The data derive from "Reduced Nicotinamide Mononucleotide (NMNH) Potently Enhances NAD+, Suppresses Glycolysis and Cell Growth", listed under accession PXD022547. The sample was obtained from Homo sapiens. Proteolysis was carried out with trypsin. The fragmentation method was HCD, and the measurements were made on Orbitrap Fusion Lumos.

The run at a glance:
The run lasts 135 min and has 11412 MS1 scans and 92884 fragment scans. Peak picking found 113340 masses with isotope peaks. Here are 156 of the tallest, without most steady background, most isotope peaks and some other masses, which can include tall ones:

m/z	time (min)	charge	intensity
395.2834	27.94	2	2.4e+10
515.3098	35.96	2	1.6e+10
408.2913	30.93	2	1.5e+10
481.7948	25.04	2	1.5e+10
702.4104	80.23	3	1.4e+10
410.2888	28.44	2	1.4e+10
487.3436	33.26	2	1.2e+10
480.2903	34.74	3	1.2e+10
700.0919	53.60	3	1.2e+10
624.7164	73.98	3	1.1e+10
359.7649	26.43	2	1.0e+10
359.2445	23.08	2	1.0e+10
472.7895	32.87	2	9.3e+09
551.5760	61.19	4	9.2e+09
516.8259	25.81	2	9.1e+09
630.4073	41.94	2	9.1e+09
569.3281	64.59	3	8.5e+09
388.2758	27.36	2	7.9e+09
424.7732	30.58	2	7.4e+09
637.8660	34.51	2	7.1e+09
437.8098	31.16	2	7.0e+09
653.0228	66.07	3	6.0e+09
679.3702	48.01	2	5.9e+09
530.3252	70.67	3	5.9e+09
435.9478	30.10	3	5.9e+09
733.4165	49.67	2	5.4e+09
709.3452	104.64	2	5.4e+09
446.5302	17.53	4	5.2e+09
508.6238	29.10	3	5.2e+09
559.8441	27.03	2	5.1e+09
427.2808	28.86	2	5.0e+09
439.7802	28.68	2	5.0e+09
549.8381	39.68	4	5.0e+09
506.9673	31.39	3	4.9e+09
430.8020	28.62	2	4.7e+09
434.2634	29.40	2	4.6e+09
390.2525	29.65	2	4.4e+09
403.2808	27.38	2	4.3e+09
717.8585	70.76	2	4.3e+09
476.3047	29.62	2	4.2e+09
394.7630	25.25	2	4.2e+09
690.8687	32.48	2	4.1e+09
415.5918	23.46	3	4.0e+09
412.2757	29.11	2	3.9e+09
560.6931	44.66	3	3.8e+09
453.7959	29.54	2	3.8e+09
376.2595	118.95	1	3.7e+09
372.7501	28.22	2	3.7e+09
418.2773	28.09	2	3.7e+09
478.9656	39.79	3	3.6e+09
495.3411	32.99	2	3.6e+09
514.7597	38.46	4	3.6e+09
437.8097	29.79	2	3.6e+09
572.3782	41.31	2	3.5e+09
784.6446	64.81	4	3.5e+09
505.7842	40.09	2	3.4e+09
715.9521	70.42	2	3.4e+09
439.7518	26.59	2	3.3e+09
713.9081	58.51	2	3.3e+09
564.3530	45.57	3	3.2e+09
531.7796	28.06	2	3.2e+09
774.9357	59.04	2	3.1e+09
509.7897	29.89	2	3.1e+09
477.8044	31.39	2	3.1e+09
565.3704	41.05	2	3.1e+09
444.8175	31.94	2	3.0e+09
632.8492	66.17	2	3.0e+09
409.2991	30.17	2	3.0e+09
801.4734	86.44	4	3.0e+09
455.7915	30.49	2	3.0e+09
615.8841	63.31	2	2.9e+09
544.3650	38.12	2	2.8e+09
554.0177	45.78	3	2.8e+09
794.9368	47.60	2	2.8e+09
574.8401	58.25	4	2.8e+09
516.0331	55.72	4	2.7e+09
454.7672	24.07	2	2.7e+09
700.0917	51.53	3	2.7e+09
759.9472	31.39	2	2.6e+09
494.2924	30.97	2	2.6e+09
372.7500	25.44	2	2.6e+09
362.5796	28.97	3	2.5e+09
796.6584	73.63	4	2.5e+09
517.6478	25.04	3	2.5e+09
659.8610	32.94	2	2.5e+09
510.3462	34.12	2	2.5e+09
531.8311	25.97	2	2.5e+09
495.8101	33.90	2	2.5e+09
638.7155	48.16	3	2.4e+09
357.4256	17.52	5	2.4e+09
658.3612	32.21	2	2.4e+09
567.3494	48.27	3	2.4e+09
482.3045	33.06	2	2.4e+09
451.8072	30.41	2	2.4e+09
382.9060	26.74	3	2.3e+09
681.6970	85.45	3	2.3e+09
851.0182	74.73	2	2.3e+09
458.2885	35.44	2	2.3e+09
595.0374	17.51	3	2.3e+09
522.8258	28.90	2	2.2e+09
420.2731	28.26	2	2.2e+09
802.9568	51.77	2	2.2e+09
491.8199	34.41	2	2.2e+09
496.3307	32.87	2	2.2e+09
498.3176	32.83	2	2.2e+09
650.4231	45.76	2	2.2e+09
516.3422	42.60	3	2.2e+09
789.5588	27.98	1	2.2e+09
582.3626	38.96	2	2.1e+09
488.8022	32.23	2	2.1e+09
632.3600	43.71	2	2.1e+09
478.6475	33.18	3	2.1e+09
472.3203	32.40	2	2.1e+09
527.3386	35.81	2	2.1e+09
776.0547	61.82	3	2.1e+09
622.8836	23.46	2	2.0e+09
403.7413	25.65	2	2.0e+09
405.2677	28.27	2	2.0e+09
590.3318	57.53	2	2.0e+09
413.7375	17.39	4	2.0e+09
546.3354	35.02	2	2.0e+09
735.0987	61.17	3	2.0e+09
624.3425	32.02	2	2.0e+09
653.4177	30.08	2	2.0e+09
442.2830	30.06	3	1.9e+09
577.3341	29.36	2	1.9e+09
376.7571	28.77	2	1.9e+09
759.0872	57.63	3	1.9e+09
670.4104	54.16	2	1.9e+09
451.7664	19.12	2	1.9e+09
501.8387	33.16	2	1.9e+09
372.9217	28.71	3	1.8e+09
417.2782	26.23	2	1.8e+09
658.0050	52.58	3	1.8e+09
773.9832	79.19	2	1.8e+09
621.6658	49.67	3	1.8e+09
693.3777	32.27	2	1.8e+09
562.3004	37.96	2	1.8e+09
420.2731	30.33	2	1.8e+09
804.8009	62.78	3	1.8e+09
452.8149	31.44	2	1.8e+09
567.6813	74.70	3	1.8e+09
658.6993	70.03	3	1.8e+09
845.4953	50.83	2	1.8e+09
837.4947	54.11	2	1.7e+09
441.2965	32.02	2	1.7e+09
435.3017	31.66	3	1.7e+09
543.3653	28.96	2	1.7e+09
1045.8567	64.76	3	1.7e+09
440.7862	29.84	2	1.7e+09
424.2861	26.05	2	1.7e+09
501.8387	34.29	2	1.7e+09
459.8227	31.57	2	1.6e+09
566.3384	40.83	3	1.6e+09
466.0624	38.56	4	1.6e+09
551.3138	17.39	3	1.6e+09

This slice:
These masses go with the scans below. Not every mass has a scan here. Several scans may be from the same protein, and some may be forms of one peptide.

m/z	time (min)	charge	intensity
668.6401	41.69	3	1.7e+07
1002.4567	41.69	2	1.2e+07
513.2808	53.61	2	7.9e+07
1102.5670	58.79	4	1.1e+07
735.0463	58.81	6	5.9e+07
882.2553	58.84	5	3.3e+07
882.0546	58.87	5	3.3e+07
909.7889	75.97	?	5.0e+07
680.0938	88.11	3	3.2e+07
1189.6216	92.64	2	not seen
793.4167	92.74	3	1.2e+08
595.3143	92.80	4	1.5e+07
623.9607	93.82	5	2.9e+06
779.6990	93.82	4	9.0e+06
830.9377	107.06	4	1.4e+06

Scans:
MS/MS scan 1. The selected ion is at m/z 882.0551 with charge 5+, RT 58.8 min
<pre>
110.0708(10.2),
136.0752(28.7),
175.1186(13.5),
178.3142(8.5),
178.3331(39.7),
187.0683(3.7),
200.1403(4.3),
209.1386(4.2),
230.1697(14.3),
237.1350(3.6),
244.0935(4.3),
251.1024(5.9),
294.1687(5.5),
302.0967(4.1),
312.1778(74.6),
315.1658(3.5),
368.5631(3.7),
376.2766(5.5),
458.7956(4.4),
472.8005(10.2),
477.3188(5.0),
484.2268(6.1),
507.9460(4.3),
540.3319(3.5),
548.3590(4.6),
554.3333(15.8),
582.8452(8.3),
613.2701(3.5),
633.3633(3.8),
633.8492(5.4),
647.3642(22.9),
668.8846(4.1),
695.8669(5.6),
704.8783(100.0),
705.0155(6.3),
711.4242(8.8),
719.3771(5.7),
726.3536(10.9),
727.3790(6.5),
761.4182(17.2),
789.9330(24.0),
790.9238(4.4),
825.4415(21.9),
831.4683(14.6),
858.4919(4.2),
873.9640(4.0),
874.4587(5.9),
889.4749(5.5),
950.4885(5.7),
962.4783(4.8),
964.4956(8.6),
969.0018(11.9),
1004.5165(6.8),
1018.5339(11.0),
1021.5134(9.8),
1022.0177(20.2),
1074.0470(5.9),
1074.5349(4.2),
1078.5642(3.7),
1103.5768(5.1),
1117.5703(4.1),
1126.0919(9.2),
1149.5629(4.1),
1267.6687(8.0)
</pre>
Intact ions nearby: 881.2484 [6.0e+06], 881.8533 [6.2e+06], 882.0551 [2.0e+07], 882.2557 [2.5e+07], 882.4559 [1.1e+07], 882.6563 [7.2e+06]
Assigned peaks:
m/z 175.1186: y1+ +R
m/z 312.1778: y2+ +H
m/z 484.2268: y4+ +GD
m/z 613.2701: y5+ +E
m/z 726.3536: y6+ +I
m/z 962.4783: y8+ +HV
m/z 831.4683: y13++
m/z 969.0018: y15++ +C(+57.02)D
m/z 1018.5339: y16++ +V
m/z 472.8005: b6++
m/z 554.3333: b7++ +Y
m/z 582.8452: b8++ +G
m/z 647.3642: b9++ +E
m/z 704.8783: b10++ +D
m/z 761.4182: b11++ +L
m/z 789.9330: b12++ +G
m/z 825.4415: b13++ +A
m/z 964.4956: b15++ +DY
m/z 1021.5134: b16++ +N
m/z 294.1687: y2-H2O+
m/z 1074.0470: y17-NH3++
m/z 1117.5703: y18-NH3++
m/z 695.8669: b10-H2O++
m/z 873.9640: b14-H2O++
m/z 874.4587: b14-NH3++
m/z 209.1386: internal VH-CO
m/z 237.1350: internal VH
m/z 244.0935: internal GAD
m/z 302.0967: internal GED
m/z 315.1658: internal NLS
m/z 110.0708: H immonium
m/z 136.0752: Y immonium
m/z 230.1697: cleaved tag
m/z 1022.0177: b16++ iso1
Putative IDs:
1. (+229.16)-AK(+229.16)TGGAYGEDLGADYNLSQVC(+57.02)DGK(+229.16)VSVHVIEGDHR picked at isotope +1 | near certain, 98%
Protein: Fatty acid synthase (FASN, P49327)

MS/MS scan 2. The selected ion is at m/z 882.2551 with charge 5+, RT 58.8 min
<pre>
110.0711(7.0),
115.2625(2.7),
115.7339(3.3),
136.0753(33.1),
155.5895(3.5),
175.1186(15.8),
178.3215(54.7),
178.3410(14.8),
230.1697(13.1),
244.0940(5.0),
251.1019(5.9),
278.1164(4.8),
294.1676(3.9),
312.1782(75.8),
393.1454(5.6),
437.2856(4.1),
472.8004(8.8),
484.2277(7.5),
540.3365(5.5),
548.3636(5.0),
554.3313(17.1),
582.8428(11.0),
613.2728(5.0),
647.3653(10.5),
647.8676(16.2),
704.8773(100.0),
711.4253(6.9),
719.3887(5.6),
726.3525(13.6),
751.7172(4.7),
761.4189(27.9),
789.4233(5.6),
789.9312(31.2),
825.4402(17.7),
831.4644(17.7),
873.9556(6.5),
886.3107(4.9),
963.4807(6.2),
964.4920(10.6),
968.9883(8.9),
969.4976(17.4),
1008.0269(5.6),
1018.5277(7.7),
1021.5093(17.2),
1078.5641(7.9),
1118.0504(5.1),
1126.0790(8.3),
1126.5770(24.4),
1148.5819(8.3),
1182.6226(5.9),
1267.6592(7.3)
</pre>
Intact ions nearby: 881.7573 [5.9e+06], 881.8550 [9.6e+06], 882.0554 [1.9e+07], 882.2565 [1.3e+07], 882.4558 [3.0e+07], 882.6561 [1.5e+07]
Assigned peaks:
m/z 175.1186: y1+ +R
m/z 312.1782: y2+ +H
m/z 484.2277: y4+ +GD
m/z 613.2728: y5+ +E
m/z 726.3525: y6+ +I
m/z 1148.5819: y10+
m/z 831.4644: y13++ +GK(+229.16)V
m/z 968.9883: y15++ +C(+57.02)D
m/z 1018.5277: y16++ +V
m/z 1126.0790: y18++ +SQ
m/z 1182.6226: y19++ +L
m/z 437.2856: b5++
m/z 472.8004: b6++ +A
m/z 554.3313: b7++ +Y
m/z 582.8428: b8++ +G
m/z 647.3653: b9++ +E
m/z 704.8773: b10++ +D
m/z 761.4189: b11++ +L
m/z 789.9312: b12++ +G
m/z 825.4402: b13++ +A
m/z 964.4920: b15++ +DY
m/z 1021.5093: b16++ +N
m/z 294.1676: y2-H2O+
m/z 873.9556: b14-H2O++
m/z 244.0940: internal GAD
m/z 110.0711: H immonium
m/z 136.0753: Y immonium
m/z 230.1697: cleaved tag
m/z 647.8676: b9++ iso1
m/z 969.4976: y15++ iso1
m/z 1126.5770: y18++ iso1
Putative IDs:
1. (+229.16)-AK(+229.16)TGGAYGEDLGADYNLSQVC(+57.02)DGK(+229.16)VSVHVIEGDHR picked at isotope +2 | near certain, 98%
Protein: Fatty acid synthase (FASN, P49327)

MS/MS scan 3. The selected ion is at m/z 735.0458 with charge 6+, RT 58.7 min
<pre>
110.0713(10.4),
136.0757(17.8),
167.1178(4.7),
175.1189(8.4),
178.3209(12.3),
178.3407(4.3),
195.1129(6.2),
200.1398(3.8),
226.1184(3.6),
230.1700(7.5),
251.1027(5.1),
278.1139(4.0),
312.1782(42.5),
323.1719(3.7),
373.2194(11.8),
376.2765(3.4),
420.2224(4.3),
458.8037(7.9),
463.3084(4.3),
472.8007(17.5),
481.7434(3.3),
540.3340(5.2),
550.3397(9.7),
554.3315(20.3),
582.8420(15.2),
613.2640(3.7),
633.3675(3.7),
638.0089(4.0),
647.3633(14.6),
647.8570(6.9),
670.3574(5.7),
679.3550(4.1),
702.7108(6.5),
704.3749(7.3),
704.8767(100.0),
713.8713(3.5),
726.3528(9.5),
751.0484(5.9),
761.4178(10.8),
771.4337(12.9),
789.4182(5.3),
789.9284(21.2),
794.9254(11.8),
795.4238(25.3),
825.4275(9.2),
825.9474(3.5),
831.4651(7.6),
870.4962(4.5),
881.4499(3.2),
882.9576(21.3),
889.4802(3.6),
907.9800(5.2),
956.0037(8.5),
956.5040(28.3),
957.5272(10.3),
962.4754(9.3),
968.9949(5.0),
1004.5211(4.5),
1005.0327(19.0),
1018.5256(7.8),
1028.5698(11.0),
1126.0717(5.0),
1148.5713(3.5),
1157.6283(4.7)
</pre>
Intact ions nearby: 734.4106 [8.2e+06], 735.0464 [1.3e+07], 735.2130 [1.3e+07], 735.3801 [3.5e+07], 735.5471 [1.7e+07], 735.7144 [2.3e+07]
Assigned peaks:
m/z 175.1189: y1+ +R
m/z 312.1782: y2+ +H
m/z 613.2640: y5+ +EGD
m/z 726.3528: y6+ +I
m/z 825.4275: y7+ +V
m/z 962.4754: y8+ +H
m/z 481.7434: y8++
m/z 1148.5713: y10+ +SV
m/z 831.4651: y13++ +GK(+229.16)V
m/z 968.9949: y15++ +C(+57.02)D
m/z 1018.5256: y16++ +V
m/z 679.3550: y16+++
m/z 1126.0717: y18++ +SQ
m/z 751.0484: y18+++
m/z 472.8007: b6++
m/z 554.3315: b7++ +Y
m/z 582.8420: b8++ +G
m/z 647.3633: b9++ +E
m/z 704.8767: b10++ +D
m/z 761.4178: b11++ +L
m/z 789.9284: b12++ +G
m/z 882.9576: b14++ +AD
m/z 278.1139: internal YN
m/z 110.0713: H immonium
m/z 136.0757: Y immonium
m/z 230.1700: cleaved tag
Putative IDs:
1. (+229.16)-AK(+229.16)TGGAYGEDLGADYNLSQVC(+57.02)DGK(+229.16)VSVHVIEGDHR | near certain, 99%
Protein: Fatty acid synthase (FASN, P49327)

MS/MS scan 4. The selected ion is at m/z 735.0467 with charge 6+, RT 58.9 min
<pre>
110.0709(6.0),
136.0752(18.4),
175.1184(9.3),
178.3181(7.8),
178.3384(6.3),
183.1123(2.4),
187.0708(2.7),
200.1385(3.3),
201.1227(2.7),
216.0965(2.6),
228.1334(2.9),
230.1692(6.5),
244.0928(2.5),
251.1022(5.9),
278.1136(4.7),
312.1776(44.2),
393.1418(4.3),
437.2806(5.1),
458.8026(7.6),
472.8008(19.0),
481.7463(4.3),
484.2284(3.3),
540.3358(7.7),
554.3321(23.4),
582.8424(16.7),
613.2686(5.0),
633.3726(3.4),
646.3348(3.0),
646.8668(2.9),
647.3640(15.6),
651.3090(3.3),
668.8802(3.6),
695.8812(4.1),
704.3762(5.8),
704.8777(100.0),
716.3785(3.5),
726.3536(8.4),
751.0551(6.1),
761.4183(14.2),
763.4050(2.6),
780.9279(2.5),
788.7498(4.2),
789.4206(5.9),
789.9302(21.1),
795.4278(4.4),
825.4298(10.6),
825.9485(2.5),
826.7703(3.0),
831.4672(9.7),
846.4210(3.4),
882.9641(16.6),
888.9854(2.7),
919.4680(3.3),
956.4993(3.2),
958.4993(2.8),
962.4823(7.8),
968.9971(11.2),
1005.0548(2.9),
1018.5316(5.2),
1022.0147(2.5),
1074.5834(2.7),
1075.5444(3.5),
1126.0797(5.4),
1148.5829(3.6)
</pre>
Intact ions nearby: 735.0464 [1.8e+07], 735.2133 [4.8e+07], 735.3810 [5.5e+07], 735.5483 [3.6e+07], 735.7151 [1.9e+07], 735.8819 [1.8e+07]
Same precursor as scan 3 and at about the same time. Recurring here: that scan's y8+, y8++, y10+, y13++, y15++, y16++, y18++ and y18+++.
Assigned peaks:
m/z 175.1184: y1+ +R
m/z 312.1776: y2+ +H
m/z 484.2284: y4+ +GD
m/z 613.2686: y5+ +E
m/z 726.3536: y6+ +I
m/z 825.4298: y7+ +V
m/z 962.4823: y8+ +H
m/z 481.7463: y8++
m/z 1148.5829: y10+ +SV
m/z 831.4672: y13++ +GK(+229.16)V
m/z 888.9854: y14++ +D
m/z 968.9971: y15++ +C(+57.02)
m/z 646.3348: y15+++
m/z 1018.5316: y16++ +V
m/z 1126.0797: y18++ +SQ
m/z 751.0551: y18+++
m/z 788.7498: y19+++ +L
m/z 826.7703: y20+++ +N
m/z 919.4680: y22+++ +DY
m/z 437.2806: b5++
m/z 472.8008: b6++ +A
m/z 554.3321: b7++ +Y
m/z 582.8424: b8++ +G
m/z 647.3640: b9++ +E
m/z 704.8777: b10++ +D
m/z 761.4183: b11++ +L
m/z 789.9302: b12++ +G
m/z 882.9641: b14++ +AD
m/z 780.9279: b12-H2O++
m/z 183.1123: internal LS-H2O
m/z 187.0708: internal GE
m/z 200.1385: internal NL-CO
m/z 201.1227: internal LS
m/z 216.0965: internal SQ
m/z 228.1334: internal NL
m/z 244.0928: internal GAD
m/z 278.1136: internal YN
m/z 393.1418: internal DYN
m/z 110.0709: H immonium
m/z 136.0752: Y immonium
m/z 230.1692: cleaved tag
Putative IDs:
1. (+229.16)-AK(+229.16)TGGAYGEDLGADYNLSQVC(+57.02)DGK(+229.16)VSVHVIEGDHR | near certain, 99%
Protein: Fatty acid synthase (FASN, P49327)

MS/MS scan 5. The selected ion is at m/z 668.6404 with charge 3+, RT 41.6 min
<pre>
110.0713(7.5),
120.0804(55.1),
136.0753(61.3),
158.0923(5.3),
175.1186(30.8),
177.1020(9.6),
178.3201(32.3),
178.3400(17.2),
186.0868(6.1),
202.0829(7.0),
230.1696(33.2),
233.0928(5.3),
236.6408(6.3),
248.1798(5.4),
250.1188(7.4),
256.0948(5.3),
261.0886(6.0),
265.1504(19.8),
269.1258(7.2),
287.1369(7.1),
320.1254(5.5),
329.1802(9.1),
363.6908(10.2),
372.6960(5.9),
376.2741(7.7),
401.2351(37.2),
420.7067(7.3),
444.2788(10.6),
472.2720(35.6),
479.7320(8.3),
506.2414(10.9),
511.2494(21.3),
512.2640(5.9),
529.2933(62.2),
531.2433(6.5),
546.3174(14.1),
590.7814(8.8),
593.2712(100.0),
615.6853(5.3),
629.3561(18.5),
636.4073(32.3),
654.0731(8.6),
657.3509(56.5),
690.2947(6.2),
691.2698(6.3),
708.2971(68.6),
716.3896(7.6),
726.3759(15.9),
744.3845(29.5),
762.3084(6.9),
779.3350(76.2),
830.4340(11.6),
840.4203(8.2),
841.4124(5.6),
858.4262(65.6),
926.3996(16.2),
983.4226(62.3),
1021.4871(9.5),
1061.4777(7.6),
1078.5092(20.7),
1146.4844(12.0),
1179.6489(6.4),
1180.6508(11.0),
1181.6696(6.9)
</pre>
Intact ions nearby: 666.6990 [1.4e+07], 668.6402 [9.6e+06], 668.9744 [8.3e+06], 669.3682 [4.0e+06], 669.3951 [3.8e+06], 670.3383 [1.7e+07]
Assigned peaks:
m/z 175.1186: y1+ +R
m/z 506.2414: y4+ +AME
m/z 593.2712: y5+ +S
m/z 708.2971: y6+ +N(+0.98)
m/z 779.3350: y7+ +A
m/z 926.3996: y8+ +F
m/z 983.4226: y9+ +G
m/z 1146.4844: y10+ +Y
m/z 401.2351: b2+ +(+229.16)-GN
m/z 472.2720: b3+ +A
m/z 529.2933: b4+ +G
m/z 657.3509: b5+ +Q
m/z 744.3845: b6+ +S
m/z 858.4262: b7+ +N
m/z 1021.4871: b8+ +Y
m/z 1078.5092: b9+ +G
m/z 158.0923: y1-NH3+
m/z 287.1369: y2-NH3+
m/z 691.2698: y6-NH3+
m/z 762.3084: y7-NH3+
m/z 512.2640: b4-NH3+
m/z 726.3759: b6-H2O+
m/z 840.4203: b7-H2O+
m/z 1061.4777: b9-NH3+
m/z 444.2788: a3+
m/z 629.3561: a5+
m/z 716.3896: a6+
m/z 830.4340: a7+
m/z 186.0868: internal NA
m/z 202.0829: internal SN
m/z 261.0886: internal ME
m/z 120.0804: F immonium
m/z 136.0753: Y immonium
m/z 230.1696: cleaved tag
Putative IDs:
1. (+229.16)-GNAGQSNYGFAN(+0.98)SAMER | near certain, 99%
Protein: Fatty acid synthase (FASN, P49327)

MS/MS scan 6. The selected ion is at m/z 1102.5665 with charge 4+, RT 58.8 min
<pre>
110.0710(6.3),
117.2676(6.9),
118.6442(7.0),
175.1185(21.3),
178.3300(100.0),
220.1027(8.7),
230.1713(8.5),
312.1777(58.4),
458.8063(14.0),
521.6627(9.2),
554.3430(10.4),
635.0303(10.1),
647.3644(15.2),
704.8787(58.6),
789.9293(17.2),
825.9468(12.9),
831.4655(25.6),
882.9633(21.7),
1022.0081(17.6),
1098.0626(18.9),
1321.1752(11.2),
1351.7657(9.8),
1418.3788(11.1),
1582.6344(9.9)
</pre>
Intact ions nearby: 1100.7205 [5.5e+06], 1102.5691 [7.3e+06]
Assigned peaks:
m/z 175.1185: y1+ +R
m/z 312.1777: y2+ +H
m/z 831.4655: y13++
m/z 1321.1752: y21++
m/z 647.3644: b9++
m/z 704.8787: b10++ +D
m/z 789.9293: b12++ +LG
m/z 882.9633: b14++ +AD
m/z 110.0710: H immonium
m/z 230.1713: cleaved tag
Putative IDs:
1. (+229.16)-AK(+229.16)TGGAYGEDLGADYNLSQVC(+57.02)DGK(+229.16)VSVHVIEGDHR picked at isotope +2 | toss-up, 55%
2. other | toss-up, 45%
Protein: Fatty acid synthase (FASN, P49327), if the peptide is right

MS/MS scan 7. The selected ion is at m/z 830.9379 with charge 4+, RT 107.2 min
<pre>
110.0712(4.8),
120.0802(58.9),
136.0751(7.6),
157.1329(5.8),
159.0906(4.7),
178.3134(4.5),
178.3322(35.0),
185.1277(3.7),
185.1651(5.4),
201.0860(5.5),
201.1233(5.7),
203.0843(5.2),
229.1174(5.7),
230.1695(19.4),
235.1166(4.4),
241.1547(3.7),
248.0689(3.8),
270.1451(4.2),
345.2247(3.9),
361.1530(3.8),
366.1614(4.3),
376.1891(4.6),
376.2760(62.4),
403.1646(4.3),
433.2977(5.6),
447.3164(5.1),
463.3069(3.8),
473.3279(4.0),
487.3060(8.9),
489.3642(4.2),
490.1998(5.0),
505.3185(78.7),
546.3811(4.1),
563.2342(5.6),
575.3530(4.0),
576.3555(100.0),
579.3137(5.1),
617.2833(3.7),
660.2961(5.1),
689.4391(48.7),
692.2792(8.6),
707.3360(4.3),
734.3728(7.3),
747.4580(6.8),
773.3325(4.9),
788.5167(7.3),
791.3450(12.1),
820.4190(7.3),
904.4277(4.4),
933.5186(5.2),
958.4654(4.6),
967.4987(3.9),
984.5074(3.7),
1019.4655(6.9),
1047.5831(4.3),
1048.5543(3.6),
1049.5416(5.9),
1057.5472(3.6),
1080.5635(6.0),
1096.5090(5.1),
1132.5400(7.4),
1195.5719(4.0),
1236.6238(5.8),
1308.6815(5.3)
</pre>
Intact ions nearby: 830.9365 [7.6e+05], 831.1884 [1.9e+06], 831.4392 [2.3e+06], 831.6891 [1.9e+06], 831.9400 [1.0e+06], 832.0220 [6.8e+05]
Assigned peaks:
m/z 376.2760: y1+ +K(+229.16)
m/z 505.3185: y2+ +E
m/z 576.3555: y3+ +A
m/z 689.4391: y4+ +L
m/z 345.2247: y4++
m/z 788.5167: y5+ +V
m/z 203.0843: b2+ +MA
m/z 563.2342: b5+ +SC(+57.02)L
m/z 692.2792: b6+ +E
m/z 791.3450: b7+ +V
m/z 904.4277: b8+ +L
m/z 1019.4655: b9+ +D
m/z 1132.5400: b10+ +L
m/z 487.3060: y2-H2O+
m/z 773.3325: b7-H2O+
m/z 157.1329: internal LA-CO
m/z 185.1277: internal LA
m/z 201.0860: internal AE
m/z 201.1233: internal LS
m/z 229.1174: internal EV
m/z 248.0689: internal SC(+57.02)
m/z 361.1530: internal SC(+57.02)L
m/z 366.1614: internal PHM
m/z 376.1891: internal DLF
m/z 403.1646: internal C(+57.02)LE
m/z 490.1998: internal SC(+57.02)LE
m/z 110.0712: H immonium
m/z 120.0802: F immonium
m/z 230.1695: cleaved tag
Putative IDs:
1. MASC(+57.02)LEVLDLFLNQPHMVLSSFVLAEK(+229.16) | very likely, 90%
Protein: Fatty acid synthase (FASN, P49327)

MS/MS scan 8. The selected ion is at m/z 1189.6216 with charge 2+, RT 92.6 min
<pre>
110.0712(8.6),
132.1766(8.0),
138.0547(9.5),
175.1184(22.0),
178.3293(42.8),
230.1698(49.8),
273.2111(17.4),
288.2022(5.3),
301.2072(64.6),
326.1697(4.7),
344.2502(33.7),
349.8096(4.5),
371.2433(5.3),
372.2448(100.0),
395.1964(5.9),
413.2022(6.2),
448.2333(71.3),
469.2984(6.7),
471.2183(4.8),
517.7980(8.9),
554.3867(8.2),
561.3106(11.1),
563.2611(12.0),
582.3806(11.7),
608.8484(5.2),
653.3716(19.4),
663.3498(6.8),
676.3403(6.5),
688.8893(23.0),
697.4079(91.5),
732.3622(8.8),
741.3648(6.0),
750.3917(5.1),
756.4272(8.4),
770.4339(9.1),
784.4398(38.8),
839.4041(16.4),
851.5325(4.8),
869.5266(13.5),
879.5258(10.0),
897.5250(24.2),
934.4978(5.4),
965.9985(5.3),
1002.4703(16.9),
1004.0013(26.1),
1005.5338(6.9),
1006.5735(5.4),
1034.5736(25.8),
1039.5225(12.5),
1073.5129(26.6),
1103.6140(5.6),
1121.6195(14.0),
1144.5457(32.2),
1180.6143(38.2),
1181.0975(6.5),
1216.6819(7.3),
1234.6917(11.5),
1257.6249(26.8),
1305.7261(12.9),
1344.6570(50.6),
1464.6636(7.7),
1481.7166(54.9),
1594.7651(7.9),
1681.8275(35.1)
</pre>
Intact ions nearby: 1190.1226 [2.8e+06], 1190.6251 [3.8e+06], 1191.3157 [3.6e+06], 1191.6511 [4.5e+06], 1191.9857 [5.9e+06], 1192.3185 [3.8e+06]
Assigned peaks:
m/z 175.1184: y1+ +R
m/z 288.2022: y2+ +I
m/z 448.2333: y3+ +C(+57.02)
m/z 563.2611: y4+ +D
m/z 676.3403: y5+ +I
m/z 839.4041: y6+ +Y
m/z 1002.4703: y7+ +Y
m/z 1073.5129: y8+ +A
m/z 1144.5457: y9+ +A
m/z 1257.6249: y10+ +L
m/z 1344.6570: y11+ +S
m/z 1481.7166: y12+ +H
m/z 741.3648: y12++
m/z 1681.8275: y14+ +SI
m/z 1004.0013: y17++ +PLD
m/z 1039.5225: y18++ +A
m/z 301.2072: b1+ +(+229.16)-A
m/z 372.2448: b2+ +A
m/z 469.2984: b3+ +P
m/z 582.3806: b4+ +L
m/z 697.4079: b5+ +D
m/z 784.4398: b6+ +S
m/z 897.5250: b7+ +I
m/z 1034.5736: b8+ +H
m/z 1121.6195: b9+ +S
m/z 561.3106: b9++
m/z 1234.6917: b10+ +L
m/z 1305.7261: b11+ +A
m/z 653.3716: b11++
m/z 688.8893: b12++ +A
m/z 965.9985: b16++
m/z 732.3622: y12-H2O++
m/z 1103.6140: b9-H2O+
m/z 1216.6819: b10-H2O+
m/z 608.8484: b10-H2O++
m/z 273.2111: a1+
m/z 344.2502: a2+
m/z 554.3867: a4+
m/z 869.5266: a7+
m/z 1180.6143: parent-H2O++
m/z 1181.0975: parent-NH3++
m/z 326.1697: internal PLD
m/z 413.2022: internal PLDS
m/z 663.3498: internal PLDSIH
m/z 110.0712: H immonium
m/z 230.1698: cleaved tag
Putative IDs:
1. (+229.16)-AAPLDSIHSLAAYYIDC(+57.02)IR | near certain, 99%
Protein: Fatty acid synthase (FASN, P49327)

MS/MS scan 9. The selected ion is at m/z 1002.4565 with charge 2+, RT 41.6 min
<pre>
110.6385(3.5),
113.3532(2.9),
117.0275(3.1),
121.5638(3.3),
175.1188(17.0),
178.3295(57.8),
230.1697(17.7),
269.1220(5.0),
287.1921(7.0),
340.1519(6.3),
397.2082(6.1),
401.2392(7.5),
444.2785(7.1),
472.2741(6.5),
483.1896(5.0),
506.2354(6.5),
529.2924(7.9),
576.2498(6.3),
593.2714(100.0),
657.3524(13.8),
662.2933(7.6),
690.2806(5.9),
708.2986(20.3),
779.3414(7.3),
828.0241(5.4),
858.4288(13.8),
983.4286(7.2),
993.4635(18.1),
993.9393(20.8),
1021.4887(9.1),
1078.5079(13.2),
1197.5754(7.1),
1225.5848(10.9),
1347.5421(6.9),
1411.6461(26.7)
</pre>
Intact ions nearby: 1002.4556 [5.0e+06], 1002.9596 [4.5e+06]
The same neutral mass as scan 5, in a different charge state and at about the same time. Shared peaks include that scan's b8+, b9+, y1+, y4+, y5+, y6+, y7+ and y9+.
Assigned peaks:
m/z 175.1188: y1+ +R
m/z 506.2354: y4+ +AME
m/z 593.2714: y5+ +S
m/z 708.2986: y6+ +N(+0.98)
m/z 779.3414: y7+ +A
m/z 983.4286: y9+ +GF
m/z 287.1921: b1+ +(+229.16)-G
m/z 401.2392: b2+ +N
m/z 472.2741: b3+ +A
m/z 529.2924: b4+ +G
m/z 657.3524: b5+ +Q
m/z 858.4288: b7+ +SN
m/z 1021.4887: b8+ +Y
m/z 1078.5079: b9+ +G
m/z 1225.5848: b10+ +F
m/z 1411.6461: b12+ +AN(+0.98)
m/z 576.2498: y5-NH3+
m/z 690.2806: y6-H2O+
m/z 444.2785: a3+
m/z 993.4635: parent-H2O++
m/z 993.9393: parent-NH3++
m/z 230.1697: cleaved tag
Putative IDs:
1. (+229.16)-GNAGQSNYGFAN(+0.98)SAMER | near certain, 99%
Protein: Fatty acid synthase (FASN, P49327)

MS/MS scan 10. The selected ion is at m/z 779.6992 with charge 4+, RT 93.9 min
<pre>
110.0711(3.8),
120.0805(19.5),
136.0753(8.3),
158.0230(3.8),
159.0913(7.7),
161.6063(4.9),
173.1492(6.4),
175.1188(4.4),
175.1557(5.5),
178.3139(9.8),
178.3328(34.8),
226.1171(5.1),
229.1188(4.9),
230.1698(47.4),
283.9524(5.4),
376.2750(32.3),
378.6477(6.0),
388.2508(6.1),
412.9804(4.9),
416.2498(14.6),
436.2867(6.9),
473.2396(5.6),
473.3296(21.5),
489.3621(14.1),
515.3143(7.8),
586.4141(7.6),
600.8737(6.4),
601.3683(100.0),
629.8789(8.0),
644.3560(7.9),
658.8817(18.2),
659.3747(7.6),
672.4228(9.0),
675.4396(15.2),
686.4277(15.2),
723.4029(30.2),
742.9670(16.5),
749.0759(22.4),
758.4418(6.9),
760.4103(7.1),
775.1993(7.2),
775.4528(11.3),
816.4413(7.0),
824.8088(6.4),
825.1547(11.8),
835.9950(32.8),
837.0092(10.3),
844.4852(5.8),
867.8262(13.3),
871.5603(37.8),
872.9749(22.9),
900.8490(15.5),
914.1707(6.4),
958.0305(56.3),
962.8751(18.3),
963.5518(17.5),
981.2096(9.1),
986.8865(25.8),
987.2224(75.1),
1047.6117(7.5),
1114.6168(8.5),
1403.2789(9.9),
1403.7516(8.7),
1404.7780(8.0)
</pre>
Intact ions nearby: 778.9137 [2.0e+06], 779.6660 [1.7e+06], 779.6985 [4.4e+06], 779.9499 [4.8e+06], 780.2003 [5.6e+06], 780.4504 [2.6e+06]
Assigned peaks:
m/z 376.2750: y1+ +K(+229.16)
m/z 489.3621: y2+ +L
m/z 675.4396: y3+ +W
m/z 871.5603: y5+ +PV
m/z 436.2867: y5++
m/z 658.8817: y9++
m/z 723.4029: y10++ +E
m/z 816.4413: y12++ +AD
m/z 872.9749: y13++ +L
m/z 824.8088: y18+++
m/z 867.8262: y19+++ +E
m/z 900.8490: y20+++ +V
m/z 416.2498: b1+ +(+229.16)-W
m/z 515.3143: b2+ +V
m/z 644.3560: b3+ +E
m/z 844.4852: b5+ +SL
m/z 601.3683: b6++ +K(+229.16)
m/z 629.8789: b7++ +G
m/z 686.4277: b8++ +I
m/z 742.9670: b9++ +L
m/z 835.9950: b11++ +AD
m/z 958.0305: b13++ +ED
m/z 749.0759: b16+++ +SSR
m/z 914.1707: b20+++
m/z 1114.6168: b16-NH3++
m/z 388.2508: a1+
m/z 775.1993: parent-H2O++++
m/z 775.4528: parent-NH3++++
m/z 229.1188: internal VE
m/z 159.0913: W immonium
m/z 230.1698: cleaved tag
Putative IDs:
1. (+229.16)-WVESLK(+229.16)GILADEDSSRPVWLK(+229.16) | near certain, 99%
Protein: Fatty acid synthase (FASN, P49327)

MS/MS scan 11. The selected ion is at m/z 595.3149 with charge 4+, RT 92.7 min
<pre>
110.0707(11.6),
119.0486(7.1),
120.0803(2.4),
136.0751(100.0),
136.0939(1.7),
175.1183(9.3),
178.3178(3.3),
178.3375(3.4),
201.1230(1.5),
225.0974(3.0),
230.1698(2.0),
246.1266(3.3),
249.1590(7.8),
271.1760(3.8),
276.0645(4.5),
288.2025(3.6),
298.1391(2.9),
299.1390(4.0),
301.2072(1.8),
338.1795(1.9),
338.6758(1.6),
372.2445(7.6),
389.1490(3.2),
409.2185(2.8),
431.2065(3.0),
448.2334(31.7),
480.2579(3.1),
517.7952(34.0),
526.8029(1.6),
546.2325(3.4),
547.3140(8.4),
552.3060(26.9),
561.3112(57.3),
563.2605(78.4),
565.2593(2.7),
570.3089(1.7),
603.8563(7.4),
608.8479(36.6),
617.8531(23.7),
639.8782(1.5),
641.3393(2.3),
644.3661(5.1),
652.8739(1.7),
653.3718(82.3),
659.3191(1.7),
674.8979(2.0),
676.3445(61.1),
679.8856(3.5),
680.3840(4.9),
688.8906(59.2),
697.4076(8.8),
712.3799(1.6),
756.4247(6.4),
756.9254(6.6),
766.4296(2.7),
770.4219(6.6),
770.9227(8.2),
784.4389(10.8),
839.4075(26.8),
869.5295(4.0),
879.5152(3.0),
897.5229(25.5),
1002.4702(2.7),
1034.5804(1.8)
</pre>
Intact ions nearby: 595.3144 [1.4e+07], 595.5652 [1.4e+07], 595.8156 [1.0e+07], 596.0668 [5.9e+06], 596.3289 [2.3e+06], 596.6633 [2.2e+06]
The same neutral mass as scan 8, in a different charge state and at about the same time. Recurring here: scan 8's b12++, y1+, y2+, y3+, y4+, y5+, y6+ and y7+.
Assigned peaks:
m/z 175.1183: y1+ +R
m/z 288.2025: y2+ +I
m/z 448.2334: y3+ +C(+57.02)
m/z 563.2605: y4+ +D
m/z 676.3445: y5+ +I
m/z 338.6758: y5++
m/z 839.4075: y6+ +Y
m/z 1002.4702: y7+ +Y
m/z 301.2072: b1+ +(+229.16)-A
m/z 372.2445: b2+ +A
m/z 697.4076: b5+ +PLD
m/z 784.4389: b6+ +S
m/z 897.5229: b7+ +I
m/z 1034.5804: b8+ +H
m/z 517.7952: b8++
m/z 561.3112: b9++ +S
m/z 617.8531: b10++ +L
m/z 653.3718: b11++ +A
m/z 688.8906: b12++ +A
m/z 770.4219: b13++ +Y
m/z 271.1760: y2-NH3+
m/z 136.0939: y2-NH3++
m/z 431.2065: y3-NH3+
m/z 546.2325: y4-NH3+
m/z 659.3191: y5-NH3+
m/z 766.4296: b6-H2O+
m/z 879.5152: b7-H2O+
m/z 552.3060: b9-H2O++
m/z 608.8479: b10-H2O++
m/z 644.3661: b11-H2O++
m/z 679.8856: b12-H2O++
m/z 869.5295: a7+
m/z 201.1230: internal SI
m/z 225.0974: internal HS
m/z 276.0645: internal DC(+57.02)
m/z 338.1795: internal SIH
m/z 389.1490: internal IDC(+57.02)
m/z 409.2185: internal HSLA
m/z 110.0707: H immonium
m/z 136.0751: Y immonium
m/z 230.1698: cleaved tag
m/z 680.3840: b12-H2O++ iso1
m/z 770.9227: b13++ iso1
Putative IDs:
1. (+229.16)-AAPLDSIHSLAAYYIDC(+57.02)IR | near certain, 99%
Protein: Fatty acid synthase (FASN, P49327)

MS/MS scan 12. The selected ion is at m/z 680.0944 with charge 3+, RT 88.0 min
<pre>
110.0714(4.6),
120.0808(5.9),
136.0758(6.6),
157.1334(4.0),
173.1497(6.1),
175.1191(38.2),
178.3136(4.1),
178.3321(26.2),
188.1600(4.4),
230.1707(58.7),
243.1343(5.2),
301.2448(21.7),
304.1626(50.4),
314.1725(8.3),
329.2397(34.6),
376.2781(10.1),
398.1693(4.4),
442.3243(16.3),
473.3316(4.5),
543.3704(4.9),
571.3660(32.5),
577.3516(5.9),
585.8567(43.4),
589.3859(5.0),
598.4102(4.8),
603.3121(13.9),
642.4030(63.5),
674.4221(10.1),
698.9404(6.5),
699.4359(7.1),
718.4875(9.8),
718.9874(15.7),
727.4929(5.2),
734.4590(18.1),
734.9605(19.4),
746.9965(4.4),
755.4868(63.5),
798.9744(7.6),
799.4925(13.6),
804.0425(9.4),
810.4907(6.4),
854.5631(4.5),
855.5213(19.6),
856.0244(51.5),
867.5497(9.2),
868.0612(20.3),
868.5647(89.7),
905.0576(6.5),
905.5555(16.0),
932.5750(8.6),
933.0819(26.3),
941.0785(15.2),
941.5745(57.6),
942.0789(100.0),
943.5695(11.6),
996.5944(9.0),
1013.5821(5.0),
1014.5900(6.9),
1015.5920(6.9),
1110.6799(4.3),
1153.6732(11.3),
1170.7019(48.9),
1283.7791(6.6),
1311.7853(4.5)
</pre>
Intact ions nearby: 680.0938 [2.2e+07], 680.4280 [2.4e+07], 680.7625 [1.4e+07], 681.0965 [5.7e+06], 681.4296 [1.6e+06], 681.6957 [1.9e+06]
Assigned peaks:
m/z 175.1191: y1+ +R
m/z 304.1626: y2+ +E
m/z 603.3121: y5+ +GLE
m/z 1170.7019: y8+ +PLK(+229.16)
m/z 585.8567: y8++
m/z 1283.7791: y9+ +L
m/z 698.9404: y10++ +L
m/z 734.4590: y11++ +A
m/z 798.9744: y12++ +E
m/z 855.5213: y13++ +L
m/z 329.2397: b1+ +(+229.16)-V
m/z 442.3243: b2+ +L
m/z 571.3660: b3+ +E
m/z 642.4030: b4+ +A
m/z 755.4868: b5+ +L
m/z 868.5647: b6+ +L
m/z 718.4875: b9++ +PLK(+229.16)
m/z 746.9965: b10++ +G
m/z 868.0612: b12++ +LE
m/z 932.5750: b13++ +E
m/z 1153.6732: y8-NH3+
m/z 301.2448: a1+
m/z 543.3704: a3+
m/z 727.4929: a5+
m/z 674.4221: parent-NH3+++
m/z 243.1343: internal LE
m/z 314.1725: internal LEA
m/z 867.5497: internal PLK(+229.16)GLE
m/z 230.1707: cleaved tag
m/z 699.4359: y10++ iso1
m/z 718.9874: b9++ iso1
m/z 734.9605: y11++ iso1
Putative IDs:
1. (+229.16)-VLEALLPLK(+229.16)GLEER | near certain, 99%
Protein: Fatty acid synthase (FASN, P49327)

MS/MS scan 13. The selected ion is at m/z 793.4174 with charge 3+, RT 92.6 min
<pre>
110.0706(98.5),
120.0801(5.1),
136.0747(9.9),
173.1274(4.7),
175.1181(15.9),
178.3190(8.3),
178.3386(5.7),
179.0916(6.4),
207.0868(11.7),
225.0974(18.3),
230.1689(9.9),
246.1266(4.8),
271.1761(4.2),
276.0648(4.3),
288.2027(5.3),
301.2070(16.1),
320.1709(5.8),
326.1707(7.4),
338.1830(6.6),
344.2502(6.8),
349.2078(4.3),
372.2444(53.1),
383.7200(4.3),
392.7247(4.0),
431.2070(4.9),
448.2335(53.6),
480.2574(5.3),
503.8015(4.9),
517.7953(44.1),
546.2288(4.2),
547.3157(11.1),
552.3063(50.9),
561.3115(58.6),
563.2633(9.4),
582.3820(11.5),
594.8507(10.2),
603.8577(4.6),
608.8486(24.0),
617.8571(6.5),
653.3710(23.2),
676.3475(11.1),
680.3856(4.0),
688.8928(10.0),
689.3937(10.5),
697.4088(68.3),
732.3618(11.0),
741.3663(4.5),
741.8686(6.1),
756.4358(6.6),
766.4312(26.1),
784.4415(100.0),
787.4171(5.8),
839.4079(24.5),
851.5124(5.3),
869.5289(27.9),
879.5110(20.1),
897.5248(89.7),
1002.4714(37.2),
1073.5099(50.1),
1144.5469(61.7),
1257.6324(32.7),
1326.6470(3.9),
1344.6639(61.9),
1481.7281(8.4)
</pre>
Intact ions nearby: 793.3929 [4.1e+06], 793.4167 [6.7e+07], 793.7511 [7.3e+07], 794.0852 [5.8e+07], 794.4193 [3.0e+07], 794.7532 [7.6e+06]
The same neutral mass as scan 11, at another charge and at about the same time. Recurring here: scan 11's b12++, y1+, y2+, y3+, y4+, y5+, y6+ and y7+.
Assigned peaks:
m/z 175.1181: y1+ +R
m/z 288.2027: y2+ +I
m/z 448.2335: y3+ +C(+57.02)
m/z 563.2633: y4+ +D
m/z 676.3475: y5+ +I
m/z 839.4079: y6+ +Y
m/z 1002.4714: y7+ +Y
m/z 1073.5099: y8+ +A
m/z 1144.5469: y9+ +A
m/z 1257.6324: y10+ +L
m/z 1344.6639: y11+ +S
m/z 1481.7281: y12+ +H
m/z 741.3663: y12++
m/z 301.2070: b1+ +(+229.16)-A
m/z 372.2444: b2+ +A
m/z 582.3820: b4+ +PL
m/z 697.4088: b5+ +D
m/z 784.4415: b6+ +S
m/z 897.5248: b7+ +I
m/z 517.7953: b8++ +H
m/z 561.3115: b9++ +S
m/z 617.8571: b10++ +L
m/z 653.3710: b11++ +A
m/z 688.8928: b12++ +A
m/z 271.1761: y2-NH3+
m/z 431.2070: y3-NH3+
m/z 546.2288: y4-NH3+
m/z 1326.6470: y11-H2O+
m/z 732.3618: y12-H2O++
m/z 766.4312: b6-H2O+
m/z 879.5110: b7-H2O+
m/z 552.3063: b9-H2O++
m/z 608.8486: b10-H2O++
m/z 344.2502: a2+
m/z 869.5289: a7+
m/z 787.4171: parent-H2O+++
m/z 207.0868: internal HS-H2O
m/z 225.0974: internal HS
m/z 276.0648: internal DC(+57.02)
m/z 320.1709: internal SIH-H2O
m/z 326.1707: internal PLD
m/z 338.1830: internal SIH
m/z 110.0706: H immonium
m/z 136.0747: Y immonium
m/z 230.1689: cleaved tag
m/z 689.3937: b12++ iso1
m/z 741.8686: y12++ iso1
Putative IDs:
1. (+229.16)-AAPLDSIHSLAAYYIDC(+57.02)IR | near certain, 99%
Protein: Fatty acid synthase (FASN, P49327)

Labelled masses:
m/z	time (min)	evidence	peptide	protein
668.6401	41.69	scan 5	(+229.16)-GNAGQSNYGFAN(+0.98)SAMER	FASN
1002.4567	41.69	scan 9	(+229.16)-GNAGQSNYGFAN(+0.98)SAMER	FASN
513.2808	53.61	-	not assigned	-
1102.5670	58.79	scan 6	(+229.16)-AK(+229.16)TGGAYGEDLGADYNLSQVC(+57.02)DGK(+229.16)VSVHVIEGDHR picked at isotope +2 (uncertain)	FASN, if the peptide is right
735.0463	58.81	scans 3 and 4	(+229.16)-AK(+229.16)TGGAYGEDLGADYNLSQVC(+57.02)DGK(+229.16)VSVHVIEGDHR	FASN
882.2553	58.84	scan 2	(+229.16)-AK(+229.16)TGGAYGEDLGADYNLSQVC(+57.02)DGK(+229.16)VSVHVIEGDHR picked at isotope +2	FASN
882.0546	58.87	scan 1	(+229.16)-AK(+229.16)TGGAYGEDLGADYNLSQVC(+57.02)DGK(+229.16)VSVHVIEGDHR picked at isotope +1	FASN
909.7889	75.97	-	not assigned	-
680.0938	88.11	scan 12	(+229.16)-VLEALLPLK(+229.16)GLEER	FASN
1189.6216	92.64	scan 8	(+229.16)-AAPLDSIHSLAAYYIDC(+57.02)IR	FASN
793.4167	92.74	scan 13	(+229.16)-AAPLDSIHSLAAYYIDC(+57.02)IR	FASN
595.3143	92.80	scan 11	(+229.16)-AAPLDSIHSLAAYYIDC(+57.02)IR	FASN
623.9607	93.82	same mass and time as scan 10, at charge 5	(+229.16)-WVESLK(+229.16)GILADEDSSRPVWLK(+229.16)	FASN
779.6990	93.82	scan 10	(+229.16)-WVESLK(+229.16)GILADEDSSRPVWLK(+229.16)	FASN
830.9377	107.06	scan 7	MASC(+57.02)LEVLDLFLNQPHMVLSSFVLAEK(+229.16)	FASN

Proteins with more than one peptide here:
- Scans 1, 2, 3, 4, 5, 7, 8, 9, 10, 11, 12 and 13: 6 peptides of Fatty acid synthase (FASN, P49327). These scans cover residues 1424-1444, 2027-2043, 2088-2114, 2276-2294, 2383-2396 and 2448-2482 of its 2511 residues. Scan 6 may belong here too.